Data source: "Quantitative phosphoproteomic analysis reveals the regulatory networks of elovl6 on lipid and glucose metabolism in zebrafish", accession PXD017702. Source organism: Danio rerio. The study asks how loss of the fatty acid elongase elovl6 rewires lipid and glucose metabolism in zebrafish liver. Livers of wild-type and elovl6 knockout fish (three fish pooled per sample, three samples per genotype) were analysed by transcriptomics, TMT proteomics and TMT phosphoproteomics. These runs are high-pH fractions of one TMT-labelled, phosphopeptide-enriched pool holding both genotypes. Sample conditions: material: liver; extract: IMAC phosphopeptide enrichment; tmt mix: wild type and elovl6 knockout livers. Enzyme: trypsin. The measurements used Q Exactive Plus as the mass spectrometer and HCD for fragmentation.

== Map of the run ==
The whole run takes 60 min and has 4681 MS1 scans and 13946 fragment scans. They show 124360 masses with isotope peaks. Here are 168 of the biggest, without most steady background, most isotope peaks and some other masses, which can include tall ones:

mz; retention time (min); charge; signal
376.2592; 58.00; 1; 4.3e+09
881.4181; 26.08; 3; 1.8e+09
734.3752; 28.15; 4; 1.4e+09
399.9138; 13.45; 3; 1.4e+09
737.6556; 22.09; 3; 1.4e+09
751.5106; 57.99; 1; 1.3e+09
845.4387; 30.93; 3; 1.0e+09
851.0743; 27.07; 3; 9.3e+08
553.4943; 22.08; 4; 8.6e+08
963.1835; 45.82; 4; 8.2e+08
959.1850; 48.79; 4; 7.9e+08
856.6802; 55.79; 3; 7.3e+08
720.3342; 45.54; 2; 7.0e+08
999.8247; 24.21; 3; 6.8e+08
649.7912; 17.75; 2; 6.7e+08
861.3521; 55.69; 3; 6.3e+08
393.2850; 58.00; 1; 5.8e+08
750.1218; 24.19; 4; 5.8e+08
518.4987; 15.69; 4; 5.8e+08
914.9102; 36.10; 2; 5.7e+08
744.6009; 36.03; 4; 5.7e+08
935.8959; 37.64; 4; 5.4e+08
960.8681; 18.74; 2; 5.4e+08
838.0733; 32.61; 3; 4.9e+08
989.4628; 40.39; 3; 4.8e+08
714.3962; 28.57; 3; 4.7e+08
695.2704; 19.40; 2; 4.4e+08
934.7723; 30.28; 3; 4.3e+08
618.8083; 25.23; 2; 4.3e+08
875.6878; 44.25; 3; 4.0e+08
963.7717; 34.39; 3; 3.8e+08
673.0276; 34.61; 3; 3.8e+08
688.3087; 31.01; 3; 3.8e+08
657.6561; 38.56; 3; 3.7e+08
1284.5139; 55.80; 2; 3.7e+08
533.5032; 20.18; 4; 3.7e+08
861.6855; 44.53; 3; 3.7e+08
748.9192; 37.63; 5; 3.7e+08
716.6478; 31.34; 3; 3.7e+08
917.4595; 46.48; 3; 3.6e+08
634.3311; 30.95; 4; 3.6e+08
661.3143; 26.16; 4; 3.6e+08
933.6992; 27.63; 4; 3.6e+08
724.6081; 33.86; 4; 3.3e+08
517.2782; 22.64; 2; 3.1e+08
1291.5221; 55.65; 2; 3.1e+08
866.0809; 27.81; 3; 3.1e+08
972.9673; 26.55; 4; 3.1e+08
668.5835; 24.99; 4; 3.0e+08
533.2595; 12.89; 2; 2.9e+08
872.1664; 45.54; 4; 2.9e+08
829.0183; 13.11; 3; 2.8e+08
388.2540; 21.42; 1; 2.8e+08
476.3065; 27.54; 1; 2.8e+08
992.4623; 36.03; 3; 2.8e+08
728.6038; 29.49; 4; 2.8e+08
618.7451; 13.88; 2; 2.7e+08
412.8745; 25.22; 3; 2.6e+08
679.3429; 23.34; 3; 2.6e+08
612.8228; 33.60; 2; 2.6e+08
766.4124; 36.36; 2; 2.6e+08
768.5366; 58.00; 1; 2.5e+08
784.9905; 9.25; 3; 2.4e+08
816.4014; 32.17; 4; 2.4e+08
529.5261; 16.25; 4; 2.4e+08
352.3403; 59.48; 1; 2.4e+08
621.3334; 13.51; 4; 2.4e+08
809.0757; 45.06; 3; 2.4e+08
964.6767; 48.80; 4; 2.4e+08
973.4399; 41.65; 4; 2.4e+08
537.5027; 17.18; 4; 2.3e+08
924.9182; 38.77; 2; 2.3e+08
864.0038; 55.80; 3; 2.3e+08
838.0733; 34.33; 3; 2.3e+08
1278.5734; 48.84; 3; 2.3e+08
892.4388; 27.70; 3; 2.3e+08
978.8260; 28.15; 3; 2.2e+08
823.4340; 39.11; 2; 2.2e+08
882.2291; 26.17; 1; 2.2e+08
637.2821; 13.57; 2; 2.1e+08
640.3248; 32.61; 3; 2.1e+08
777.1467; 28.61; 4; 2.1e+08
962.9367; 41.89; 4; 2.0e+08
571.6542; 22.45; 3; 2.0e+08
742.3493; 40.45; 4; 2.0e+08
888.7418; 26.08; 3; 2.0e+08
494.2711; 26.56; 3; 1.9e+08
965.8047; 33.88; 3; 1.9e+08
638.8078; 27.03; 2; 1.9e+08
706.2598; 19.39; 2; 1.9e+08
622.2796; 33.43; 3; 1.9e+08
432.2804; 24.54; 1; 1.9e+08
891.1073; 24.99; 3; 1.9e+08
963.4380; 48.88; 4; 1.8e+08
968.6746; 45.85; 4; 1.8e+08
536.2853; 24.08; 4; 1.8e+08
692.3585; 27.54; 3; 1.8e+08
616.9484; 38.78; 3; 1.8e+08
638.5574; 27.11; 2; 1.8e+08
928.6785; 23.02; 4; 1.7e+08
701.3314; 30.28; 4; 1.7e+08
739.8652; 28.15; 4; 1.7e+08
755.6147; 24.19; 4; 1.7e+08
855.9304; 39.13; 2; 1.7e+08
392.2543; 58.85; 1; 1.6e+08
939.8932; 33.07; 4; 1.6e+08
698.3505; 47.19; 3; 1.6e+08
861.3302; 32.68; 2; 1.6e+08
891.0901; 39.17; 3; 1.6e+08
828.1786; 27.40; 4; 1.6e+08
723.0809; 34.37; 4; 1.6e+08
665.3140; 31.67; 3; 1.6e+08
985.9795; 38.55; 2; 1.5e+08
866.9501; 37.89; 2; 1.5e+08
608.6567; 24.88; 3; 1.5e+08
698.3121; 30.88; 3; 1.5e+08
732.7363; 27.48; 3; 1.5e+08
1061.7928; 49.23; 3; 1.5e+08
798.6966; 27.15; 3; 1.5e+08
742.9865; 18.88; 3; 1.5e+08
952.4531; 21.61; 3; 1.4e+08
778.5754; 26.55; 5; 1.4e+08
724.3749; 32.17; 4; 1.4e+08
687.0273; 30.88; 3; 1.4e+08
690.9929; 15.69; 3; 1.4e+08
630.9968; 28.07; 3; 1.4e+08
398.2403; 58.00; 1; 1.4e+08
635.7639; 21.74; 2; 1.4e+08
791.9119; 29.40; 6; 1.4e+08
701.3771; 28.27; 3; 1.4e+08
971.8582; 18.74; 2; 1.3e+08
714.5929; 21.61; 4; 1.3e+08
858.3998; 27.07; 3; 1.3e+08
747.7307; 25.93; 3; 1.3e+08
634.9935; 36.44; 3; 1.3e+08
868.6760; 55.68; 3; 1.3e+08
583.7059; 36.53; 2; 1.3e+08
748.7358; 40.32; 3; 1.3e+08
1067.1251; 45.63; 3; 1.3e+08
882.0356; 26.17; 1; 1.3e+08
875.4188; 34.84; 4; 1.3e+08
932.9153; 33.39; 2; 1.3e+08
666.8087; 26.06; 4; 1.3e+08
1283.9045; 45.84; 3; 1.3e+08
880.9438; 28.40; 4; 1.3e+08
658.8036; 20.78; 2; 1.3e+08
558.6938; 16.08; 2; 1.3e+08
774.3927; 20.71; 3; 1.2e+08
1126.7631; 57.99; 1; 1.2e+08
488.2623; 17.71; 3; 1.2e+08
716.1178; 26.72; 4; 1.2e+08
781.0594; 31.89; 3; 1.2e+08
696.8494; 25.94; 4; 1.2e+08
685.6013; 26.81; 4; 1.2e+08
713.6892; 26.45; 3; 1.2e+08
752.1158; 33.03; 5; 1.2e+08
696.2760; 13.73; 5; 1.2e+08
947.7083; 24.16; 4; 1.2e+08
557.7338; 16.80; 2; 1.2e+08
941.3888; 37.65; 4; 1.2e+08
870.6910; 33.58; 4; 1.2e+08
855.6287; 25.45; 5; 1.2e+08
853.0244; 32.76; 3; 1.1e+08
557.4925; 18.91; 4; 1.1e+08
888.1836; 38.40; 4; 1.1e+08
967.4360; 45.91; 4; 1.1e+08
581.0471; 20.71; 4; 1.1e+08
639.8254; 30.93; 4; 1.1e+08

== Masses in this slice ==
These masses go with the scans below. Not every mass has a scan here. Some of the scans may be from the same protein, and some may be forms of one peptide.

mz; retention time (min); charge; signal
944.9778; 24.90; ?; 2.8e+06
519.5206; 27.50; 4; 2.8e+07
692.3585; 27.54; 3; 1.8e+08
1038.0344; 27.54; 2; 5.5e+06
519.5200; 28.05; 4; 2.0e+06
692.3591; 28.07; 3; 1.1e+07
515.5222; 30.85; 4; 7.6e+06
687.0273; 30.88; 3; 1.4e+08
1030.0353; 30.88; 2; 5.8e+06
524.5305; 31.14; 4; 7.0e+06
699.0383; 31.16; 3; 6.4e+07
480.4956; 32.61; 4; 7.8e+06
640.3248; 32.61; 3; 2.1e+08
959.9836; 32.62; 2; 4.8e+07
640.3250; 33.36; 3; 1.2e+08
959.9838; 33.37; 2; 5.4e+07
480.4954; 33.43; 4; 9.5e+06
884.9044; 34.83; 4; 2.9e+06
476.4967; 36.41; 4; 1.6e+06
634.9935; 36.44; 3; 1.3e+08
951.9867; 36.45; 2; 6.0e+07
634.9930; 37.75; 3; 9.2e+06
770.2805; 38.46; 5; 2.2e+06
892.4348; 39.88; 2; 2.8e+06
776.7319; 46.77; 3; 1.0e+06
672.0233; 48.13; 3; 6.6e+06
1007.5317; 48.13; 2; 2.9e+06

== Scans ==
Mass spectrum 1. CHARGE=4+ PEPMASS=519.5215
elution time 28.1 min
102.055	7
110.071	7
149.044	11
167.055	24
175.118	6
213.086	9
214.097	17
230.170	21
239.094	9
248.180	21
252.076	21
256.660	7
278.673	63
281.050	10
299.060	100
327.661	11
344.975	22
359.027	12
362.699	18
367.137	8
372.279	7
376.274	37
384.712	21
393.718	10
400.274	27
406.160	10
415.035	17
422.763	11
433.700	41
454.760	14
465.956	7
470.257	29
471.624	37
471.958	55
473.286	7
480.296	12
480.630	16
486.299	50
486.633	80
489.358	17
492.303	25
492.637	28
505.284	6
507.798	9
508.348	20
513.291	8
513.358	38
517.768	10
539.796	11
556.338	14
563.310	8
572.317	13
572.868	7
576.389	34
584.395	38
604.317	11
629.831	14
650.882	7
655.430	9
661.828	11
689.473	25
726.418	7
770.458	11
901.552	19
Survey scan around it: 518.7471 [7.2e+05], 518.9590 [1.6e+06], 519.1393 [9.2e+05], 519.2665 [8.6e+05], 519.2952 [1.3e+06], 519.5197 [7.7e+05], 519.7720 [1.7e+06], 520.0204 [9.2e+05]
Annotated peaks: y1 +R at 175.118, y6 2+ at 454.760, y7 2+ +T at 505.284, b2 +[+229.1629]-GI at 400.274, b3 +L at 513.358, b4 +A at 584.395, b5 +A at 655.430, b6 +D at 770.458, y6-CH4SO 2+ at 422.763, y7-CH4SO 2+ at 473.286, y8-H3PO4 2+ at 539.796, y9-H3PO4 2+ at 604.317, y10-H3PO4 2+ at 661.828, a2 at 372.279, imm E at 102.055, cleaved tag at 230.170
Leading candidate: [+229.1629]-GILAADES[+79.9663]TGTM[+15.9949]AK[+229.1629]R
Match probability: 85%
Alternatives: [+229.1629]-GILAADEST[+79.9663]GTM[+15.9949]AK[+229.1629]R (5%)
Protein: Fructose-bisphosphate aldolase B (aldob, Q8JH71)

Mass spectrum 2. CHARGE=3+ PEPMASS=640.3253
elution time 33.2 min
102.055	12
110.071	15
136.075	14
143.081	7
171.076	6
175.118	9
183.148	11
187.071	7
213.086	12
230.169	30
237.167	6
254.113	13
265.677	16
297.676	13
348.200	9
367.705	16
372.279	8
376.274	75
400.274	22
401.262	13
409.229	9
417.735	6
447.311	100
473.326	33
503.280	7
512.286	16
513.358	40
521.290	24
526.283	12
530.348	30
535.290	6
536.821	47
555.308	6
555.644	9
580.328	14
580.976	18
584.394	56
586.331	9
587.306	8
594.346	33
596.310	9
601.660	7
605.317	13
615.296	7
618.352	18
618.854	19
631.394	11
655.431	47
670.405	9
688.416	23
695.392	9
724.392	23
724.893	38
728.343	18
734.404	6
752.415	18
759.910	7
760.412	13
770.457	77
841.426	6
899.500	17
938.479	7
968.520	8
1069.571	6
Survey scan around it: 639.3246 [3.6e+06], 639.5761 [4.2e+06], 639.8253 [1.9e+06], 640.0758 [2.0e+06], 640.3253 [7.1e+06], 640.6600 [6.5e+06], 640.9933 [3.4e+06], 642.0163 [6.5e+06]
Compared with scan 1, the neutral mass is about 156.10 Da lighter. The peaks in common include that scan's b2, b3, b4, b5 and b6.
Annotated peaks: y1 +K[+229.1629] at 376.274, y2 +A at 447.311, y3 +M[+15.9949] at 594.346, y3 2+ at 297.676, y4 +T at 695.392, y4 2+ at 348.200, y5 +G at 752.415, b2 +[+229.1629]-GI at 400.274, b3 +L at 513.358, b4 +A at 584.394, b5 +A at 655.431, b6 +D at 770.457, b7 +E at 899.500, y3-CH4SO at 530.348, y3-CH4SO 2+ at 265.677, y4-CH4SO at 631.394, y5-CH4SO at 688.416, y5-H2O at 734.404, y5-H2O 2+ at 367.705, b8-H3PO4 at 968.520, b9-H3PO4 at 1069.571, a2 at 372.279, internal AA at 143.081, internal AD at 187.071, imm E at 102.055, cleaved tag at 230.169
Leading candidate: [+229.1629]-GILAADES[+79.9663]TGTM[+15.9949]AK[+229.1629]
Match probability: 90%
Alternatives: [+229.1629]-GILAADEST[+79.9663]GTM[+15.9949]AK[+229.1629] (10%)
Protein: Fructose-bisphosphate aldolase B (aldob, Q8JH71)

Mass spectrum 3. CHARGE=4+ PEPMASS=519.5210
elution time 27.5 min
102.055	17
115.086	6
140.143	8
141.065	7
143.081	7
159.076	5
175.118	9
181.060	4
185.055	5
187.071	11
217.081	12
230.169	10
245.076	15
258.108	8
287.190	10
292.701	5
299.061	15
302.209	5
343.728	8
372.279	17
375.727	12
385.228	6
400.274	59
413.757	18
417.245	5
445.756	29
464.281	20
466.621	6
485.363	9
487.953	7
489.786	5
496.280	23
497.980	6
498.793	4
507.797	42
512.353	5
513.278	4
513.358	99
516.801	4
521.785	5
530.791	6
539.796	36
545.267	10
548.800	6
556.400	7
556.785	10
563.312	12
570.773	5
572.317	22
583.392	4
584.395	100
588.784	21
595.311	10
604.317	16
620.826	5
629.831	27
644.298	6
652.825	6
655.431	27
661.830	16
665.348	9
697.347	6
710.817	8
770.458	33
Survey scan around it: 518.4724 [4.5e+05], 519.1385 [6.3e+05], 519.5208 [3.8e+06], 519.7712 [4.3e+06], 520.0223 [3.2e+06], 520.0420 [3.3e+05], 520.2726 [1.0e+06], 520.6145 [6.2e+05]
Same precursor as scan 1. A modification may sit on another residue here, which would move the fragments between the two sites. Shared peaks include scan 1's b2, b3, b4, b5, b6 and y1.
Annotated peaks: y1 +R at 175.118, y3 2+ +AK[+229.1629] at 302.209, y4 2+ +M[+15.9949] at 375.727, y7 2+ +TGT[+79.9663] at 545.267, y8 2+ +S at 588.784, y10 2+ +DE at 710.817, b1 +[+229.1629]-G at 287.190, b2 +I at 400.274, b3 +L at 513.358, b4 +A at 584.395, b5 +A at 655.431, b6 +D at 770.458, y4-CH4SO 2+ at 343.728, y5-H3PO4 2+ at 417.245, y6-H3PO4 2+ at 445.756, y7-H3PO4 2+ at 496.280, y8-H3PO4 2+ at 539.796, y8-CH4SO 2+ at 556.785, y9-H3PO4 2+ at 604.317, y9-H2O 2+ at 644.298, y10-H3PO4 2+ at 661.830, y11-H3PO4 2+ at 697.347, a2 at 372.279, a3 at 485.363, a4 at 556.400, internal AA-CO at 115.086, internal TG-H2O at 141.065, internal AA at 143.081, internal TG at 159.076, internal AD at 187.071, internal ES at 217.081, internal DE at 245.076, internal AAD at 258.108, imm E at 102.055, cleaved tag at 230.169
Leading candidate: [+229.1629]-GILAADESTGT[+79.9663]M[+15.9949]AK[+229.1629]R
Match probability: 98%
Protein: Fructose-bisphosphate aldolase B (aldob, Q8JH71)

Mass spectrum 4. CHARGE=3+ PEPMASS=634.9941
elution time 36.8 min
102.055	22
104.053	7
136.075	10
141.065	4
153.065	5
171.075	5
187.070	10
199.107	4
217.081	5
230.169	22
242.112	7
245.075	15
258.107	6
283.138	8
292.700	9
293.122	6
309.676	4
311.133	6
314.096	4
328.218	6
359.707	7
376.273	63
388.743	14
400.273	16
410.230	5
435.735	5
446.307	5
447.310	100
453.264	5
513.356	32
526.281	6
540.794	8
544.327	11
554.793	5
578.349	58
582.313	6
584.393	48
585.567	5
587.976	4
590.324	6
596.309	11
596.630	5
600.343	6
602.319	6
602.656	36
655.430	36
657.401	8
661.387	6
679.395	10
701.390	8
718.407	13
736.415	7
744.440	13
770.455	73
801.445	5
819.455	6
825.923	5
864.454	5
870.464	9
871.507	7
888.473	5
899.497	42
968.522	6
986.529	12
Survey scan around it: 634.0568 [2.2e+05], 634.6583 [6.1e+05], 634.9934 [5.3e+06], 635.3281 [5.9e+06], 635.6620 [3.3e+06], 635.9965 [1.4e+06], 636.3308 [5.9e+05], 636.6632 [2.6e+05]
Against scan 2, this peptide measures about 15.99 Da lighter. The peaks in common include that scan's b2, b3, b4, b5, b6, b7, y1 and y2. Shifted by that mass: that scan's y3 to 578.349, y4 to 679.395, y5 to 736.415.
Annotated peaks: y1 +K[+229.1629] at 376.273, y2 +A at 447.310, y3 +M at 578.349, y4 +T at 679.395, y5 +G at 736.415, b2 +[+229.1629]-GI at 400.273, b3 +L at 513.356, b4 +A at 584.393, b5 +A at 655.430, b6 +D at 770.455, b7 +E at 899.497, b8 +S at 986.529, y4-H2O at 661.387, y5-H2O at 718.407, y5-H2O 2+ at 359.707, y6-H3PO4 at 819.455, y6-H3PO4 2+ at 410.230, b8-H2O at 968.522, a7 at 871.507, internal AD at 187.070, internal ES at 217.081, internal DE at 245.075, internal AAD at 258.107, imm E at 102.055, imm M at 104.053, cleaved tag at 230.169
Leading candidate: [+229.1629]-GILAADEST[+79.9663]GTMAK[+229.1629]
Match probability: 75%
Alternatives: [+229.1629]-GILAADESTGT[+79.9663]MAK[+229.1629] (20%)
Protein: Fructose-bisphosphate aldolase B (aldob, Q8JH71)

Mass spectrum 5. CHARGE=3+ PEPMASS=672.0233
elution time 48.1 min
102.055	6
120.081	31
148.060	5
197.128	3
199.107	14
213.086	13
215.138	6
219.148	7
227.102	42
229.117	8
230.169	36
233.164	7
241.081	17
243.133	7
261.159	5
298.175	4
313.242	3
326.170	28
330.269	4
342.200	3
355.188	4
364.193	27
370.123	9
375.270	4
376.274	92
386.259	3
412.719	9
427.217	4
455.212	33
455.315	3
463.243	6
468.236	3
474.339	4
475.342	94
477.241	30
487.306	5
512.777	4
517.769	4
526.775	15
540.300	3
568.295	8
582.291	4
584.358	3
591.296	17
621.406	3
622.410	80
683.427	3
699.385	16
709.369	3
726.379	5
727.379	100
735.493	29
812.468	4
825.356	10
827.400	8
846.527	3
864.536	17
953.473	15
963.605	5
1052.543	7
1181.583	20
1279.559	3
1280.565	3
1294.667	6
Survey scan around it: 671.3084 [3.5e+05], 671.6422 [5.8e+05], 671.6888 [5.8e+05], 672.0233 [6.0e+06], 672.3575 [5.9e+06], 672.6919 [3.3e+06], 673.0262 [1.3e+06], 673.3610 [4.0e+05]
Annotated peaks: y1 +K[+229.1629] at 376.274, y2 +V at 475.342, y3 +F at 622.410, y4 +L at 735.493, y5 +E at 864.536, y6 +V at 963.605, b4 at 825.356, b8 at 1279.559, y5-H2O at 846.527, b2-H3PO4 at 241.081, b3-H3PO4 at 370.123, b4-H3PO4 at 727.379, b4-H3PO4 2+ at 364.193, b5-H3PO4 2+ at 412.719, b6-H3PO4 at 953.473, b6-H3PO4 2+ at 477.241, b7-H3PO4 at 1052.543, b7-H3PO4 2+ at 526.775, b8-H3PO4 at 1181.583, b8-H3PO4 2+ at 591.296, b9-H3PO4 at 1294.667, internal PE-CO at 199.107, internal EL-CO at 215.138, internal PE at 227.102, internal EV at 229.117, internal LF-CO at 233.164, internal EL at 243.133, internal LF at 261.159, internal PEV at 326.170, internal VEL at 342.200, internal PEVE at 455.212, internal K[+229.1629]P at 455.315, internal EK[+229.1629] at 487.306, internal PEVEL at 568.295, internal EK[+229.1629]P at 584.358, internal K[+229.1629]PEV at 683.427, imm E at 102.055, imm F at 120.081, cleaved tag at 230.169, b8 isotope at 1280.565
Leading candidate: [+42.0106]-S[+79.9663]EEK[+229.1629]PEVELFVK[+229.1629]
Match probability: 99%
Protein: Chloride intracellular channel protein (clic1, Q6NYF2)

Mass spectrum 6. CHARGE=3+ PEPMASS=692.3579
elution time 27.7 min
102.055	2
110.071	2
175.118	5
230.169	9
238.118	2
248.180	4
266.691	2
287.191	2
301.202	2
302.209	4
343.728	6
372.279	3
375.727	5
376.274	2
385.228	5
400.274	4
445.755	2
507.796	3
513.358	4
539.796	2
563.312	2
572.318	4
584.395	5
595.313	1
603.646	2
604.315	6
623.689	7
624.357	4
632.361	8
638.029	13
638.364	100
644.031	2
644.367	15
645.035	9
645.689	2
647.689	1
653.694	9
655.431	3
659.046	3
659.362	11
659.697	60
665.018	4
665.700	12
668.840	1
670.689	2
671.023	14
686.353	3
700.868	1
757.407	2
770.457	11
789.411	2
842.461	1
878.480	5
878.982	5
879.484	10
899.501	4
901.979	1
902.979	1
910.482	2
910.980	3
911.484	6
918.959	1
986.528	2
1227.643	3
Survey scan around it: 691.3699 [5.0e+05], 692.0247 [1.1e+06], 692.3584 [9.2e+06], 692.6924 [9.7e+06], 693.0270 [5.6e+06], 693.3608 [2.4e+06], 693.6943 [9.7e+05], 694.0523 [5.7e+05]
Same neutral mass as scan 3, in a different charge state and at about the same time. Shared peaks include that scan's b2, b3, b4, b5, b6, y1, y3 2+ and y4 2+.
Annotated peaks: y1 +R at 175.118, y2 2+ +K[+229.1629] at 266.691, y3 2+ +A at 302.209, y4 2+ +M[+15.9949] at 375.727, b1 +[+229.1629]-G at 287.191, b2 +I at 400.274, b3 +L at 513.358, b4 +A at 584.395, b5 +A at 655.431, b6 +D at 770.457, b7 +E at 899.501, b8 +S at 986.528, y4-CH4SO 2+ at 343.728, y6-H3PO4 2+ at 445.755, y8-H3PO4 2+ at 539.796, y9-H3PO4 2+ at 604.315, y13-H3PO4 2+ at 789.411, b11-H3PO4 at 1227.643, b14-H3PO4 2+ at 901.979, a2 at 372.279, precursor-H3PO4 3+ at 659.697, precursor-CH4SO 3+ at 671.023, precursor-H2O 3+ at 686.353, imm E at 102.055, cleaved tag at 230.169
Leading candidate: [+229.1629]-GILAADESTGT[+79.9663]M[+15.9949]AK[+229.1629]R
Match probability: 90%
Alternatives: [+229.1629]-GILAADEST[+79.9663]GTM[+15.9949]AK[+229.1629]R (5%)
Protein: Fructose-bisphosphate aldolase B (aldob, Q8JH71)

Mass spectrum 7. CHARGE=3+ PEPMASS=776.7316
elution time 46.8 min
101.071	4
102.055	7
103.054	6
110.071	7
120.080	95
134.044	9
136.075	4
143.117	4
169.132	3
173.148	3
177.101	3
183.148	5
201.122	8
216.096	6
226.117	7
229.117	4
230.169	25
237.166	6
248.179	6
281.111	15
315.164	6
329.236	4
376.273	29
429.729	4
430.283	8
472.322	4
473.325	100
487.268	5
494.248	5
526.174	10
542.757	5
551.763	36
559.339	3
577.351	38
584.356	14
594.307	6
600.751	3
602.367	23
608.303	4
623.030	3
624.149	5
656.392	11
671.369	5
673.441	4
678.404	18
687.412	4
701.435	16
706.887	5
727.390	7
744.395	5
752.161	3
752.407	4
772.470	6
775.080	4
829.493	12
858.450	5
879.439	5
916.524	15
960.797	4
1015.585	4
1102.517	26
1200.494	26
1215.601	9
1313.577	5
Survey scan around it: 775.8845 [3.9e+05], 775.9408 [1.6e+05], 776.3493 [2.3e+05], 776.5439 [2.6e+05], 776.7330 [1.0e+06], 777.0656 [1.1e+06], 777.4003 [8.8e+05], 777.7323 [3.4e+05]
Annotated peaks: y1 +K[+229.1629] at 376.273, y2 +P at 473.325, y2 2+ at 237.166, y3 +E at 602.367, y4 +V at 701.435, y5 +A at 772.470, y6 +G at 829.493, y7 +S at 916.524, y8 +V at 1015.585, y12 2+ at 744.395, b1 +[+229.1629]-V at 329.236, b2 +T at 430.283, b3 +F at 577.351, b8 at 1200.494, b9 +I at 1313.577, y3-H2O at 584.356, b3-H2O at 559.339, b4-H2O at 656.392, b6-H3PO4 at 858.450, b8-H3PO4 at 1102.517, b9-H3PO4 at 1215.601, internal DI-CO at 201.122, internal SGA at 216.096, internal DI at 229.117, internal VSGA at 315.164, internal PS[+79.9663]DED at 624.149, imm E at 102.055, imm F at 120.080, cleaved tag at 230.169
Leading candidate: [+229.1629]-VTFPS[+79.9663]DEDIVSGAVEPK[+229.1629]
Match probability: 99%
Protein: Protein phosphatase 1 regulatory subunit 37 (ppp1r37, Q1L994)

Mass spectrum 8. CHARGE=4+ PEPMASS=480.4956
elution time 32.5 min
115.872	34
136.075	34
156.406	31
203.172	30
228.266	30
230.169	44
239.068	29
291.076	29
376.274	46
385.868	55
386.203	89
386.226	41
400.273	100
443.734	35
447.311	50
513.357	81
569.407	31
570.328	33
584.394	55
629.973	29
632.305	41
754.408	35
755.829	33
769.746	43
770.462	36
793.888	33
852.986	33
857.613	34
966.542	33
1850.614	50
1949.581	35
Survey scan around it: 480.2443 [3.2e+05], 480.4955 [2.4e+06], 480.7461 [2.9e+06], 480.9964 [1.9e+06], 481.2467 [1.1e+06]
Annotated peaks: y1 +K[+229.1629] at 376.274, y2 +A at 447.311, b2 +[+229.1629]-GI at 400.273, b3 +L at 513.357, b4 +A at 584.394, b6 +AD at 770.462, cleaved tag at 230.169
Leading candidate: [+229.1629]-GILAADES[+79.9663]TGTM[+15.9949]AK[+229.1629]
Match probability: 50%
Alternatives: [+229.1629]-GILAADEST[+79.9663]GTM[+15.9949]AK[+229.1629] (25%); [+229.1629]-GILAADESTGT[+79.9663]M[+15.9949]AK[+229.1629] (15%)
Protein: Fructose-bisphosphate aldolase B (aldob, Q8JH71)

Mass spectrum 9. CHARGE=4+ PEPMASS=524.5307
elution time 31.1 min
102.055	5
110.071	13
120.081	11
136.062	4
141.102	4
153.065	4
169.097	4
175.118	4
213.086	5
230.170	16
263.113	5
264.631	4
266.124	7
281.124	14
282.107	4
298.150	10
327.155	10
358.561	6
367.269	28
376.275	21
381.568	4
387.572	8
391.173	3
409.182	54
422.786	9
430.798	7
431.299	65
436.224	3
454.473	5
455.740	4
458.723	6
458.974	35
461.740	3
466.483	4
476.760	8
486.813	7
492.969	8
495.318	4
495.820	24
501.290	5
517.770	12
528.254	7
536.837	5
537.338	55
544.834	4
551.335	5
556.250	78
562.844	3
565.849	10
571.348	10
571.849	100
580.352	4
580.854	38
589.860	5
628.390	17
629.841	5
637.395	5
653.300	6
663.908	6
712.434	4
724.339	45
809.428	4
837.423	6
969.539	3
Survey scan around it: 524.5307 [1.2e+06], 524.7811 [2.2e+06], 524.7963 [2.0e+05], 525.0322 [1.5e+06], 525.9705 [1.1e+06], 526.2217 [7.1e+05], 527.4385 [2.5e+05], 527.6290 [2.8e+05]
Annotated peaks: y1 +K[+229.1629] at 376.275, y2 2+ +K[+229.1629] at 367.269, y3 2+ +Q at 431.299, y4 2+ +E at 495.820, y6 2+ +ST[+79.9663] at 629.841, b2 +[+42.0106]-TH at 281.124, b3 +Q at 409.182, b4 +F at 556.250, b5 +P at 653.300, b5 2+ at 327.155, b6 +A at 724.339, b7 +L at 837.423, y3-NH3 2+ at 422.786, y4-H2O 2+ at 486.813, y5-H3PO4 2+ at 537.338, y6-H3PO4 2+ at 580.854, y7-H3PO4 2+ at 637.395, b2-H2O at 263.113, b3-H2O at 391.173, a4 at 528.254, a7 at 809.428, internal PA-CO at 141.102, internal PA at 169.097, internal HQ at 266.124, imm E at 102.055, imm H at 110.071, imm F at 120.081, cleaved tag at 230.170
Leading candidate: [+42.0106]-THQFPALST[+79.9663]EQK[+229.1629]K[+229.1629]
Match probability: 80%
Alternatives: [+42.0106]-THQFPALS[+79.9663]TEQK[+229.1629]K[+229.1629] (20%)
Protein: Fructose-bisphosphate aldolase B (aldob, Q8JH71)

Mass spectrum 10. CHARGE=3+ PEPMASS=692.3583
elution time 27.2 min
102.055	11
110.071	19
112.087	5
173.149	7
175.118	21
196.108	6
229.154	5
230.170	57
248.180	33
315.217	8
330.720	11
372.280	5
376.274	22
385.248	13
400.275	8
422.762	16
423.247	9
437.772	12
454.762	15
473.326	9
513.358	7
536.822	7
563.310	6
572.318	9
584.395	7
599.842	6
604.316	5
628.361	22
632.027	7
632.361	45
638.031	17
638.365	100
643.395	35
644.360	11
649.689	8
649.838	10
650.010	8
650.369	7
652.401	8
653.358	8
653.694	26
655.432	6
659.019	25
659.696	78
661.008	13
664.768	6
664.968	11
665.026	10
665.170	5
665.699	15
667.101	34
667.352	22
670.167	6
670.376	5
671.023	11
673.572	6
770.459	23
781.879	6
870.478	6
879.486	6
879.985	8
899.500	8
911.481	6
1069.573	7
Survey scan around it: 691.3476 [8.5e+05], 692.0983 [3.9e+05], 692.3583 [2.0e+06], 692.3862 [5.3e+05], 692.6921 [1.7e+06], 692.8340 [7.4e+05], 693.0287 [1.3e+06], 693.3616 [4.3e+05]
Same precursor as scan 6. A modification may sit on another residue here, which would move the fragments between the two sites. Recurring here: scan 6's b2, b3, b4, b5, b6, b7 and y1.
Annotated peaks: y1 +R at 175.118, y6 2+ at 454.762, b2 +[+229.1629]-GI at 400.275, b3 +L at 513.358, b4 +A at 584.395, b5 +A at 655.432, b6 +D at 770.459, b7 +E at 899.500, y6-CH4SO 2+ at 422.762, y9-H3PO4 2+ at 604.316, b9-H3PO4 at 1069.573, a2 at 372.280, precursor-H3PO4 3+ at 659.696, precursor-CH4SO 3+ at 671.023, imm E at 102.055, imm R-NH3 at 112.087, cleaved tag at 230.170
Leading candidate: [+229.1629]-GILAADES[+79.9663]TGTM[+15.9949]AK[+229.1629]R
Match probability: 60%
Alternatives: [+229.1629]-GILAADEST[+79.9663]GTM[+15.9949]AK[+229.1629]R (30%); [+229.1629]-GILAADESTGT[+79.9663]M[+15.9949]AK[+229.1629]R (5%)
Protein: Fructose-bisphosphate aldolase B (aldob, Q8JH71)

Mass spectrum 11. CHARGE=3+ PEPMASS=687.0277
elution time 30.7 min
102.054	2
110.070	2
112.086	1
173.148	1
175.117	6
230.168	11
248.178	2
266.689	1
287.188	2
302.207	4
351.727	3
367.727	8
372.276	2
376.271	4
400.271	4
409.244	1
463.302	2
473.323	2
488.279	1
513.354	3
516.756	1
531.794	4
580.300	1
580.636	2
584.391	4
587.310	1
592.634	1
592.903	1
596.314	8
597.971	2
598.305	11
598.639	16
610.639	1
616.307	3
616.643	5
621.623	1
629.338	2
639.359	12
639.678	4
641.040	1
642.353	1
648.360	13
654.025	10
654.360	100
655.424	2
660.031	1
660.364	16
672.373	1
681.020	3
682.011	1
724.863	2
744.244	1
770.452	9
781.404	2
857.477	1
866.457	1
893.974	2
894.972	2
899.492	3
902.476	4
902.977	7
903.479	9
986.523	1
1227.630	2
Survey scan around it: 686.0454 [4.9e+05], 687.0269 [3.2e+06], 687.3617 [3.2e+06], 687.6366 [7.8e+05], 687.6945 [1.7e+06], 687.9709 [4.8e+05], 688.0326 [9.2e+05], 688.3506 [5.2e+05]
Relative to scan 6, the neutral mass is about 15.99 Da lighter. Recurring here: that scan's b4, b5, b6, b7, b8, y1, y2 2+ and y3 2+. Shifted by that mass, divided by the ion's charge: that scan's y4 2+ to 367.727.
Annotated peaks: y1 +R at 175.117, y2 2+ +K[+229.1629] at 266.689, y3 2+ +A at 302.207, y4 2+ +M at 367.727, b1 +[+229.1629]-G at 287.188, b2 +I at 400.271, b3 +L at 513.354, b4 +A at 584.391, b5 +A at 655.424, b6 +D at 770.452, b7 +E at 899.492, b8 +S at 986.523, y5-H3PO4 2+ at 409.244, y7-H3PO4 2+ at 488.279, y8-H3PO4 2+ at 531.794, y9-H3PO4 2+ at 596.314, y12-H3PO4 2+ at 724.863, y13-H3PO4 2+ at 781.404, b11-H3PO4 at 1227.630, b14-H3PO4 2+ at 893.974, a2 at 372.276, precursor-H3PO4 3+ at 654.360, precursor-H2O 3+ at 681.020, imm E at 102.054, imm R-NH3 at 112.086, cleaved tag at 230.168
Leading candidate: [+229.1629]-GILAADESTGT[+79.9663]MAK[+229.1629]R
Match probability: 85%
Alternatives: [+229.1629]-GILAADEST[+79.9663]GTMAK[+229.1629]R (15%)
Protein: Fructose-bisphosphate aldolase B (aldob, Q8JH71)

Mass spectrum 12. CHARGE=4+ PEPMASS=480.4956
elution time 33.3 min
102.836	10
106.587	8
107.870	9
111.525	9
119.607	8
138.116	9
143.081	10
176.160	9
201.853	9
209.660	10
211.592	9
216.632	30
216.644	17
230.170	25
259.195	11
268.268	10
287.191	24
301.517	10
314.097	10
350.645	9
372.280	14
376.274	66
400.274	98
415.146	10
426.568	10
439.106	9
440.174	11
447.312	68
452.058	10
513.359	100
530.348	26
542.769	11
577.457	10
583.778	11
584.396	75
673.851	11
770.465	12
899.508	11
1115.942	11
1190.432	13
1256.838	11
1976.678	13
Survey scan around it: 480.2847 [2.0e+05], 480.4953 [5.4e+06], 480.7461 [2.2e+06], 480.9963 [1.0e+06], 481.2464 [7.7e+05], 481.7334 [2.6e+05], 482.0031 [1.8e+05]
Same neutral mass as scan 2, at another charge and at about the same time. Recurring here: that scan's b2, b3, b4, b6, b7, y1 and y2.
Annotated peaks: y1 +K[+229.1629] at 376.274, y2 +A at 447.312, b1 +[+229.1629]-G at 287.191, b2 +I at 400.274, b3 +L at 513.359, b4 +A at 584.396, b6 +AD at 770.465, b7 +E at 899.508, y3-CH4SO at 530.348, y9-H3PO4 2+ at 583.778, a1 at 259.195, a2 at 372.280, internal AA at 143.081, cleaved tag at 230.170
Leading candidate: [+229.1629]-GILAADES[+79.9663]TGTM[+15.9949]AK[+229.1629]
Match probability: 50%
Alternatives: [+229.1629]-GILAADEST[+79.9663]GTM[+15.9949]AK[+229.1629] (25%); [+229.1629]-GILAADESTGT[+79.9663]M[+15.9949]AK[+229.1629] (20%)
Protein: Fructose-bisphosphate aldolase B (aldob, Q8JH71)

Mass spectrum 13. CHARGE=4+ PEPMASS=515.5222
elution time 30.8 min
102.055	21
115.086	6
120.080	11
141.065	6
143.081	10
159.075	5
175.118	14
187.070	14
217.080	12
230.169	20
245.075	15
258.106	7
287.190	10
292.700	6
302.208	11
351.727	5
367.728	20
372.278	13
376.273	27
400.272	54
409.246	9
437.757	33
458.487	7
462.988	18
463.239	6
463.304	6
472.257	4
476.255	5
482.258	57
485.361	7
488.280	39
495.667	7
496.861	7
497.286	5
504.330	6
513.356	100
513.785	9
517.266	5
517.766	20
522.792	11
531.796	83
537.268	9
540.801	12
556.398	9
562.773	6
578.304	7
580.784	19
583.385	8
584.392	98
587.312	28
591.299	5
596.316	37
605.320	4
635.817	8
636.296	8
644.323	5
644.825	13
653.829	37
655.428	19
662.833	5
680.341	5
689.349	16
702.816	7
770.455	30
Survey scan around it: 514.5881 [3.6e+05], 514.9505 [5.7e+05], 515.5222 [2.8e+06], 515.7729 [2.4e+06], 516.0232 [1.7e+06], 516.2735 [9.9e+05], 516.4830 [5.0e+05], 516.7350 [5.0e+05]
The same neutral mass as scan 11, at another charge and at about the same time. Shared peaks include scan 11's b2, b3, b4, b5, b6, y1, y3 2+ and y4 2+.
Annotated peaks: y1 +R at 175.118, y3 2+ +AK[+229.1629] at 302.208, y4 2+ +M at 367.728, y7 2+ +TGT[+79.9663] at 537.268, y8 2+ +S at 580.784, y10 2+ +DE at 702.816, b1 +[+229.1629]-G at 287.190, b2 +I at 400.272, b3 +L at 513.356, b4 +A at 584.392, b5 +A at 655.428, b6 +D at 770.455, y5-H3PO4 2+ at 409.246, y6-H3PO4 2+ at 437.757, y7-H3PO4 2+ at 488.280, y8-H3PO4 2+ at 531.796, y9-H3PO4 2+ at 596.316, y9-H2O 2+ at 636.296, y10-H3PO4 2+ at 653.829, y11-H3PO4 2+ at 689.349, a2 at 372.278, a3 at 485.361, a4 at 556.398, internal AA-CO at 115.086, internal TG-H2O at 141.065, internal AA at 143.081, internal TG at 159.075, internal AD at 187.070, internal ES at 217.080, internal DE at 245.075, internal AAD at 258.106, imm E at 102.055, cleaved tag at 230.169
Leading candidate: [+229.1629]-GILAADESTGT[+79.9663]MAK[+229.1629]R
Match probability: 98%
Protein: Fructose-bisphosphate aldolase B (aldob, Q8JH71)

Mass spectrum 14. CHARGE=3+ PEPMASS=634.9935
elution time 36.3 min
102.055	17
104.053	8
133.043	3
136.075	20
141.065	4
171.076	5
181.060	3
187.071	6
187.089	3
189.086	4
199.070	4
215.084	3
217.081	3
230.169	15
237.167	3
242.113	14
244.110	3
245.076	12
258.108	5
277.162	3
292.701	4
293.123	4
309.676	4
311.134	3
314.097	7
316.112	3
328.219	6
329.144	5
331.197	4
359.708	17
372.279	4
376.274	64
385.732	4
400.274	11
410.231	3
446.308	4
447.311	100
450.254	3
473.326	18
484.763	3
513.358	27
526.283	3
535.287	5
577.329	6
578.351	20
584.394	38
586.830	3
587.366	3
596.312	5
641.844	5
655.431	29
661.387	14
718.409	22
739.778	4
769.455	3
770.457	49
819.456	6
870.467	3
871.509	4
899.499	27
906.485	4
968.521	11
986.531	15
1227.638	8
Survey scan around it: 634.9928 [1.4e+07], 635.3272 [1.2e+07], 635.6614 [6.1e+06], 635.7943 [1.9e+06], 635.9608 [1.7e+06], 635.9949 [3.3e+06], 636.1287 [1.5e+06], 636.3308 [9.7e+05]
Against scan 2, this peptide measures about 16.00 Da lighter. Recurring here: scan 2's b2, b3, b4, b5, b6, b7, y1 and y2. Moved by the same mass: that scan's y3 to 578.351.
Annotated peaks: y1 +K[+229.1629] at 376.274, y2 +A at 447.311, y3 +M at 578.351, b2 +[+229.1629]-GI at 400.274, b3 +L at 513.358, b4 +A at 584.394, b5 +A at 655.431, b6 +D at 770.457, b7 +E at 899.499, b8 +S at 986.531, y4-H3PO4 at 661.387, y4-H3PO4 2+ at 331.197, y5-H3PO4 at 718.409, y5-H3PO4 2+ at 359.708, y6-H3PO4 at 819.456, y6-H3PO4 2+ at 410.231, y7-H3PO4 at 906.485, b8-H2O at 968.521, b11-H3PO4 at 1227.638, a2 at 372.279, a7 at 871.509, internal ST-H2O at 171.076, internal AD at 187.071, internal ST at 189.086, internal ES-H2O at 199.070, internal ES at 217.081, internal DE at 245.076, internal AAD at 258.108, internal ADE at 316.112, imm E at 102.055, imm M at 104.053, cleaved tag at 230.169
Leading candidate: [+229.1629]-GILAADESTGT[+79.9663]MAK[+229.1629]
Match probability: 98%
Protein: Fructose-bisphosphate aldolase B (aldob, Q8JH71)

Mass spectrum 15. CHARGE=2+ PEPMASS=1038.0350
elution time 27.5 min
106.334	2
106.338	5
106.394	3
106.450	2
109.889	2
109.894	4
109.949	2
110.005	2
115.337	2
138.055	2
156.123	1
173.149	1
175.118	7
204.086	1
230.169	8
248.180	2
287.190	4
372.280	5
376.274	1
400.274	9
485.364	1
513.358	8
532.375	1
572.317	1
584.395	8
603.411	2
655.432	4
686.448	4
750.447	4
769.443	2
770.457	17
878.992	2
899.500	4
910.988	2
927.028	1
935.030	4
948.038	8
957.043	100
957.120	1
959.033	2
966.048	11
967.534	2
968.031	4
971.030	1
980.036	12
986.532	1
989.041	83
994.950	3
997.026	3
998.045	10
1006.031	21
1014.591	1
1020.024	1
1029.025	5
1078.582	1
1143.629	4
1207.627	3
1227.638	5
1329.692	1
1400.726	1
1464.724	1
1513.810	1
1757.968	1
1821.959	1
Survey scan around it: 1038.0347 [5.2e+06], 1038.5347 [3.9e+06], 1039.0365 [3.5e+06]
Annotated peaks: y1 +R at 175.118, y2 +K[+229.1629] at 532.375, y3 +A at 603.411, y4 +M[+15.9949] at 750.447, b1 +[+229.1629]-G at 287.190, b2 +I at 400.274, b3 +L at 513.358, b4 +A at 584.395, b5 +A at 655.432, b6 +D at 770.457, b7 +E at 899.500, b8 +S at 986.532, y4-CH4SO at 686.448, y8-H3PO4 at 1078.582, y9-H3PO4 at 1207.627, y12-H3PO4 at 1464.724, b11-H3PO4 at 1227.638, a2 at 372.280, a3 at 485.364, precursor-H3PO4 2+ at 989.041, precursor-CH4SO 2+ at 1006.031, precursor-H2O 2+ at 1029.025, cleaved tag at 230.169
Leading candidate: [+229.1629]-GILAADESTGT[+79.9663]M[+15.9949]AK[+229.1629]R
Match probability: 45%
Alternatives: [+229.1629]-GILAADEST[+79.9663]GTM[+15.9949]AK[+229.1629]R (45%)
Protein: Fructose-bisphosphate aldolase B (aldob, Q8JH71)

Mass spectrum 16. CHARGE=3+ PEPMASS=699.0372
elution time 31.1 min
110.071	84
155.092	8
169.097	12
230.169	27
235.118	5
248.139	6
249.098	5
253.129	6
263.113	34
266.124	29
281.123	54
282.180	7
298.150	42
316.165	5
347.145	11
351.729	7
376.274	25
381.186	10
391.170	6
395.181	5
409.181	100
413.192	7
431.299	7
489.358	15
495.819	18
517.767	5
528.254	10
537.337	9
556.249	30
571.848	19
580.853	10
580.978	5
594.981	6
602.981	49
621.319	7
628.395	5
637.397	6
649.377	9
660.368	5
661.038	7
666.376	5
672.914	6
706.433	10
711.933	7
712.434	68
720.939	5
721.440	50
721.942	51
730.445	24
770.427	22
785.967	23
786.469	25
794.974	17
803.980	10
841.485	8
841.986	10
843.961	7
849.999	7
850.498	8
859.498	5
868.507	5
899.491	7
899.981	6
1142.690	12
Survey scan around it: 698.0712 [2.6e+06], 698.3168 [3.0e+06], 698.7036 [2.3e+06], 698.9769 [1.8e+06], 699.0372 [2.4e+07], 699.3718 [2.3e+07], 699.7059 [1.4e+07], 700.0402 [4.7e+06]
Annotated peaks: y1 +K[+229.1629] at 376.274, y3 2+ +QK[+229.1629] at 431.299, y4 2+ +E at 495.819, y9 2+ at 770.427, y10 2+ +F at 843.961, b2 +[+42.0106]-TH at 281.123, b3 +Q at 409.181, b4 +F at 556.249, y5-H3PO4 2+ at 537.337, y6-H3PO4 2+ at 580.853, y7-H3PO4 2+ at 637.397, y8-H3PO4 2+ at 672.914, y9-H3PO4 2+ at 721.440, y10-H3PO4 2+ at 794.974, b2-H2O at 263.113, b3-H2O at 391.170, a2 at 253.129, a3 at 381.186, a4 at 528.254, precursor-H3PO4 3+ at 666.376, internal PA at 169.097, internal HQ at 266.124, internal PAL at 282.180, internal FPA at 316.165, internal HQF at 413.192, imm H at 110.071, cleaved tag at 230.169, y9-H3PO4 2+ isotope at 721.942
Leading candidate: [+42.0106]-THQFPALST[+79.9663]EQK[+229.1629]K[+229.1629]
Match probability: 80%
Alternatives: [+42.0106]-THQFPALS[+79.9663]TEQK[+229.1629]K[+229.1629] (15%)
Protein: Fructose-bisphosphate aldolase B (aldob, Q8JH71)

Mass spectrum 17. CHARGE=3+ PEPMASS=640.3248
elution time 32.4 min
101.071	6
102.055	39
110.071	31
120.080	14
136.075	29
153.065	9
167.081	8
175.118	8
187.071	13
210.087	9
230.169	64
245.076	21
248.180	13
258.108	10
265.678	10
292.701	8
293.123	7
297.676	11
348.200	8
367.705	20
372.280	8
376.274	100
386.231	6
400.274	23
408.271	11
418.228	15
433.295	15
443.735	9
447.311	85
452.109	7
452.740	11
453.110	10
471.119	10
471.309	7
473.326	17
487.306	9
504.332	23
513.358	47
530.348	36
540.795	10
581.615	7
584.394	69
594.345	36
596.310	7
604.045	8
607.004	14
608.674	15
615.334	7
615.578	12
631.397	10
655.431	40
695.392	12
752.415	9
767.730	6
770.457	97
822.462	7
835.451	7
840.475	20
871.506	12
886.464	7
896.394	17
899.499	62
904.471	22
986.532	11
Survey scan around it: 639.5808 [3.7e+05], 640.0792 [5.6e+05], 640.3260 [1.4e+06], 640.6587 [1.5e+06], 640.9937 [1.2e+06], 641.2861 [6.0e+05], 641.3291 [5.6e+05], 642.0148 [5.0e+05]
The same precursor as scan 2. A modification may sit on another residue here, which would move the fragments between the two sites. The peaks in common include scan 2's b7, y1, y2, y3, y3 2+, y4, y4 2+ and y5.
Annotated peaks: y1 +K[+229.1629] at 376.274, y2 +A at 447.311, y3 +M[+15.9949] at 594.345, y3 2+ at 297.676, y4 +T at 695.392, y4 2+ at 348.200, y5 +G at 752.415, b2 +[+229.1629]-GI at 400.274, b3 +L at 513.358, b4 +A at 584.394, b5 +A at 655.431, b6 +D at 770.457, b7 +E at 899.499, b8 +S at 986.532, y3-CH4SO at 530.348, y3-CH4SO 2+ at 265.678, y4-CH4SO at 631.397, y5-H2O 2+ at 367.705, y6-H3PO4 at 835.451, y6-H3PO4 2+ at 418.228, a2 at 372.280, a7 at 871.506, internal AD at 187.071, internal DE at 245.076, internal AAD at 258.108, imm E at 102.055, cleaved tag at 230.169
Leading candidate: [+229.1629]-GILAADEST[+79.9663]GTM[+15.9949]AK[+229.1629]
Match probability: 95%
Protein: Fructose-bisphosphate aldolase B (aldob, Q8JH71)

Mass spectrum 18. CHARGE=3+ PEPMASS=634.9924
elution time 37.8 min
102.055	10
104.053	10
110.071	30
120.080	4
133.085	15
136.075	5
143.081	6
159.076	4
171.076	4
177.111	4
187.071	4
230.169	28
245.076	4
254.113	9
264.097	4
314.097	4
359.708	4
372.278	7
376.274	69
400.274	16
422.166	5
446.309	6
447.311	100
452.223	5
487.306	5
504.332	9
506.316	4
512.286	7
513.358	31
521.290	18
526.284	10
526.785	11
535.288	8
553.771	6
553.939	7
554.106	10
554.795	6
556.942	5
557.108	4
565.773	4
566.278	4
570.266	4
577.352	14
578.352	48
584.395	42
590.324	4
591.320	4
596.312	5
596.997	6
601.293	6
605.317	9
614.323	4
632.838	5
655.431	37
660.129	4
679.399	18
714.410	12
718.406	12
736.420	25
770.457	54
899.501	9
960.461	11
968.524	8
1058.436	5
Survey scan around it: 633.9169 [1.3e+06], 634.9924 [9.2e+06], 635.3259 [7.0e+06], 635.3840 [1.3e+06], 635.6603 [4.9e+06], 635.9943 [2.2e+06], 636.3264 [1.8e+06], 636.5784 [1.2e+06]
Same precursor as scan 14. A modification may sit on another residue here, which would move the fragments between the two sites. Recurring here: scan 14's b3, b4, b5, b6, b7, y1, y2 and y3.
Annotated peaks: y1 +K[+229.1629] at 376.274, y2 +A at 447.311, y3 +M at 578.352, y4 +T at 679.399, y5 +G at 736.420, b2 +[+229.1629]-GI at 400.274, b3 +L at 513.358, b4 +A at 584.395, b5 +A at 655.431, b6 +D at 770.457, b7 +E at 899.501, y5-H2O at 718.406, y5-H2O 2+ at 359.708, b8-H3PO4 at 968.524, a2 at 372.278, internal AA at 143.081, internal TG at 159.076, internal AD at 187.071, internal DE at 245.076, imm E at 102.055, imm M at 104.053, cleaved tag at 230.169
Leading candidate: [+229.1629]-GILAADES[+79.9663]TGTMAK[+229.1629]
Match probability: 95%
Alternatives: [+229.1629]-GILAADEST[+79.9663]GTMAK[+229.1629] (5%)
Protein: Fructose-bisphosphate aldolase B (aldob, Q8JH71)

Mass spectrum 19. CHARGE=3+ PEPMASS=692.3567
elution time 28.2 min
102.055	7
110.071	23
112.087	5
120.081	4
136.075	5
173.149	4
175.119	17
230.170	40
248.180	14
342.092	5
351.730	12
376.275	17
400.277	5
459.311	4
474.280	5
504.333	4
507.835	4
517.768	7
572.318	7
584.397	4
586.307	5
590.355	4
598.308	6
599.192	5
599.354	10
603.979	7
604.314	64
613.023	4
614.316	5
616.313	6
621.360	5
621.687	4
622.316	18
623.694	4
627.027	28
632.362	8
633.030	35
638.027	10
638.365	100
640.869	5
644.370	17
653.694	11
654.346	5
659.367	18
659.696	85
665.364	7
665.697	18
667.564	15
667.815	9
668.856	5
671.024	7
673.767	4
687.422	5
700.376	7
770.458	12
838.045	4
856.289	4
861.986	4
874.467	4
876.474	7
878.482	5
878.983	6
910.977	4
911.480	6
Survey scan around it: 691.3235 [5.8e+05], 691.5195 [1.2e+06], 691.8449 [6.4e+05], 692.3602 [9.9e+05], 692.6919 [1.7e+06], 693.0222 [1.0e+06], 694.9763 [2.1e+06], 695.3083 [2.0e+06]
The same precursor as scan 6. A modification may sit on another residue here, which would move the fragments between the two sites. Shared peaks include scan 6's b2, b4, b6 and y1.
Annotated peaks: y1 +R at 175.119, b2 +[+229.1629]-GI at 400.277, b4 +LA at 584.397, b6 +AD at 770.458, y9-H3PO4 2+ at 604.314, precursor-H3PO4 3+ at 659.696, precursor-CH4SO 3+ at 671.024, imm E at 102.055, imm R-NH3 at 112.087, cleaved tag at 230.170
Leading candidate: [+229.1629]-GILAADES[+79.9663]TGTM[+15.9949]AK[+229.1629]R
Match probability: 55%
Alternatives: [+229.1629]-GILAADESTGT[+79.9663]M[+15.9949]AK[+229.1629]R (25%); [+229.1629]-GILAADEST[+79.9663]GTM[+15.9949]AK[+229.1629]R (10%)
Protein: Fructose-bisphosphate aldolase B (aldob, Q8JH71)

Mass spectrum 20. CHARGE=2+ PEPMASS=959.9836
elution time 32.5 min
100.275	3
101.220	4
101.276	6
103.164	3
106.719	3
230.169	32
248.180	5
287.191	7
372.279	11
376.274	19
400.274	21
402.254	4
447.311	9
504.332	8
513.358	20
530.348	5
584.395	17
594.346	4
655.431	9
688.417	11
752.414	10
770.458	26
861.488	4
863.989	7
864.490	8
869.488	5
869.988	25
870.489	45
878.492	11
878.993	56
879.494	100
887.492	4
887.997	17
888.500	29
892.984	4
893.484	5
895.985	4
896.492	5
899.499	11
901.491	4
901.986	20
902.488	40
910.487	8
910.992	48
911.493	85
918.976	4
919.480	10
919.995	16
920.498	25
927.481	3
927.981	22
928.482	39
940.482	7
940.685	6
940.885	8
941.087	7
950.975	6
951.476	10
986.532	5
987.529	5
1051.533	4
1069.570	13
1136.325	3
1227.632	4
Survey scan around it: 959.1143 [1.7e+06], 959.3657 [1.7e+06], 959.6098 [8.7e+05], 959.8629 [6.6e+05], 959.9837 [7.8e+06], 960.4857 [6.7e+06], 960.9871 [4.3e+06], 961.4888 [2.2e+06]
Same neutral mass as scan 17, in a different charge state and at about the same time. The peaks in common include that scan's b5, b6, b7, b8, y1, y2, y3 and y5.
Annotated peaks: y1 +K[+229.1629] at 376.274, y2 +A at 447.311, y3 +M[+15.9949] at 594.346, y5 +GT at 752.414, b1 +[+229.1629]-G at 287.191, b2 +I at 400.274, b3 +L at 513.358, b4 +A at 584.395, b5 +A at 655.431, b6 +D at 770.458, b7 +E at 899.499, b8 +S at 986.532, y3-CH4SO at 530.348, y5-CH4SO at 688.417, y8-H3PO4 at 1051.533, b9-H3PO4 at 1069.570, b11-H3PO4 at 1227.632, a2 at 372.279, precursor-H3PO4 2+ at 910.992, precursor-CH4SO 2+ at 927.981, precursor-H2O 2+ at 950.975, cleaved tag at 230.169, precursor-H3PO4 2+ isotope at 911.493, precursor-CH4SO 2+ isotope at 928.482, precursor-H2O 2+ isotope at 951.476, b8 isotope at 987.529
Leading candidate: [+229.1629]-GILAADEST[+79.9663]GTM[+15.9949]AK[+229.1629]
Match probability: 85%
Alternatives: [+229.1629]-GILAADES[+79.9663]TGTM[+15.9949]AK[+229.1629] (10%)
Protein: Fructose-bisphosphate aldolase B (aldob, Q8JH71)

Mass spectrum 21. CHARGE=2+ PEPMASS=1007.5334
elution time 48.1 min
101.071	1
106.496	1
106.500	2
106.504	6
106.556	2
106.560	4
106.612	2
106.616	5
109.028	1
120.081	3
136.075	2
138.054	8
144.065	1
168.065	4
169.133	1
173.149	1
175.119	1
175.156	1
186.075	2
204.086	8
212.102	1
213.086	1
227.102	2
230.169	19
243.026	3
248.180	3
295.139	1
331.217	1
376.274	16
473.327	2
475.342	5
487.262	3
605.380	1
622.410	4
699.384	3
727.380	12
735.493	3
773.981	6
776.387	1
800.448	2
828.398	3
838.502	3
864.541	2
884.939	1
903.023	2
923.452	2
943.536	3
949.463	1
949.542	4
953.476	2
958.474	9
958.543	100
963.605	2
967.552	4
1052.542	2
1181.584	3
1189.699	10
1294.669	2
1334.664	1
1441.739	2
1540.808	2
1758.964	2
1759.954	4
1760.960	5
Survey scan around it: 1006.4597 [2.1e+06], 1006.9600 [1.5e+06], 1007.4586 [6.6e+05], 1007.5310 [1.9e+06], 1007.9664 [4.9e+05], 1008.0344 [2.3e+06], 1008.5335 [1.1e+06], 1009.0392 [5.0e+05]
Same neutral mass as scan 5, at another charge and at about the same time. Shared peaks include scan 5's y1, y2, y3, y4, y5 and y6.
Annotated peaks: y1 +K[+229.1629] at 376.274, y2 +V at 475.342, y3 +F at 622.410, y4 +L at 735.493, y5 +E at 864.541, y6 +V at 963.605, y8 +PE at 1189.699, y9 2+ +K[+229.1629] at 773.981, y10 2+ +E at 838.502, y11 2+ +E at 903.023, y3-NH3 at 605.380, b4-H3PO4 at 727.380, b6-H3PO4 at 953.476, b7-H3PO4 at 1052.542, b8-H3PO4 at 1181.584, b9-H3PO4 at 1294.669, b10-H3PO4 at 1441.739, b11-H3PO4 at 1540.808, precursor-H3PO4 2+ at 958.543, internal PE at 227.102, imm F at 120.081, cleaved tag at 230.169
Leading candidate: [+42.0106]-S[+79.9663]EEK[+229.1629]PEVELFVK[+229.1629]
Match probability: 99%
Protein: Chloride intracellular channel protein (clic1, Q6NYF2)

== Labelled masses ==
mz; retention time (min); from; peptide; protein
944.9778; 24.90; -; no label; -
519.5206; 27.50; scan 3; [+229.1629]-GILAADESTGT[+79.9663]M[+15.9949]AK[+229.1629]R; aldob
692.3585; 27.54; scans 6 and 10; [+229.1629]-GILAADESTGT[+79.9663]M[+15.9949]AK[+229.1629]R (site uncertain); aldob
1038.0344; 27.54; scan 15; [+229.1629]-GILAADESTGT[+79.9663]M[+15.9949]AK[+229.1629]R (site uncertain); aldob
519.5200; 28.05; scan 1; [+229.1629]-GILAADES[+79.9663]TGTM[+15.9949]AK[+229.1629]R (site uncertain); aldob
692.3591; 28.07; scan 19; [+229.1629]-GILAADES[+79.9663]TGTM[+15.9949]AK[+229.1629]R (site uncertain); aldob
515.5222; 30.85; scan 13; [+229.1629]-GILAADESTGT[+79.9663]MAK[+229.1629]R; aldob
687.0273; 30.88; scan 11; [+229.1629]-GILAADESTGT[+79.9663]MAK[+229.1629]R (site uncertain); aldob
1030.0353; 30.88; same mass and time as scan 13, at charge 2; [+229.1629]-GILAADESTGT[+79.9663]MAK[+229.1629]R; aldob
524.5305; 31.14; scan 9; [+42.0106]-THQFPALST[+79.9663]EQK[+229.1629]K[+229.1629] (site uncertain); aldob
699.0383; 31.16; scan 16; [+42.0106]-THQFPALST[+79.9663]EQK[+229.1629]K[+229.1629] (site uncertain); aldob
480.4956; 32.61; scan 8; [+229.1629]-GILAADES[+79.9663]TGTM[+15.9949]AK[+229.1629] (site uncertain); aldob
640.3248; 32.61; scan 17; [+229.1629]-GILAADEST[+79.9663]GTM[+15.9949]AK[+229.1629]; aldob
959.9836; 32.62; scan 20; [+229.1629]-GILAADEST[+79.9663]GTM[+15.9949]AK[+229.1629] (site uncertain); aldob
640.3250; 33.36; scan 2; [+229.1629]-GILAADES[+79.9663]TGTM[+15.9949]AK[+229.1629] (site uncertain); aldob
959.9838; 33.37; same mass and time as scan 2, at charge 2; [+229.1629]-GILAADES[+79.9663]TGTM[+15.9949]AK[+229.1629] (site uncertain); aldob
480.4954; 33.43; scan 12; [+229.1629]-GILAADES[+79.9663]TGTM[+15.9949]AK[+229.1629] (site uncertain); aldob
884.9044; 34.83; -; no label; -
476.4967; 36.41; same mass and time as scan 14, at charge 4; [+229.1629]-GILAADESTGT[+79.9663]MAK[+229.1629]; aldob
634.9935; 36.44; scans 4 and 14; [+229.1629]-GILAADESTGT[+79.9663]MAK[+229.1629]; aldob
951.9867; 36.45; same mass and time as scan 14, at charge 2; [+229.1629]-GILAADESTGT[+79.9663]MAK[+229.1629]; aldob
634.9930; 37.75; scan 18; [+229.1629]-GILAADES[+79.9663]TGTMAK[+229.1629] (site uncertain); aldob
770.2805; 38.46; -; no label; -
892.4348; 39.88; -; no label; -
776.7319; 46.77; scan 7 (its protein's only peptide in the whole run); [+229.1629]-VTFPS[+79.9663]DEDIVSGAVEPK[+229.1629]; ppp1r37 (rests on one peptide)
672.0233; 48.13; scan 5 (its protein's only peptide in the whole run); [+42.0106]-S[+79.9663]EEK[+229.1629]PEVELFVK[+229.1629]; clic1 (rests on one peptide)
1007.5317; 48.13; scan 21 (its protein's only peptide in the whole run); [+42.0106]-S[+79.9663]EEK[+229.1629]PEVELFVK[+229.1629]; clic1 (rests on one peptide)

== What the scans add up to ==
- Scans 1, 2, 3, 4, 6, 8, 9, 10, 11, 12, 13, 14, 15, 16, 17, 18, 19 and 20: 3 peptides of Fructose-bisphosphate aldolase B (aldob, Q8JH71). These scans cover residues 2-14 and 29-43 of its 364 residues.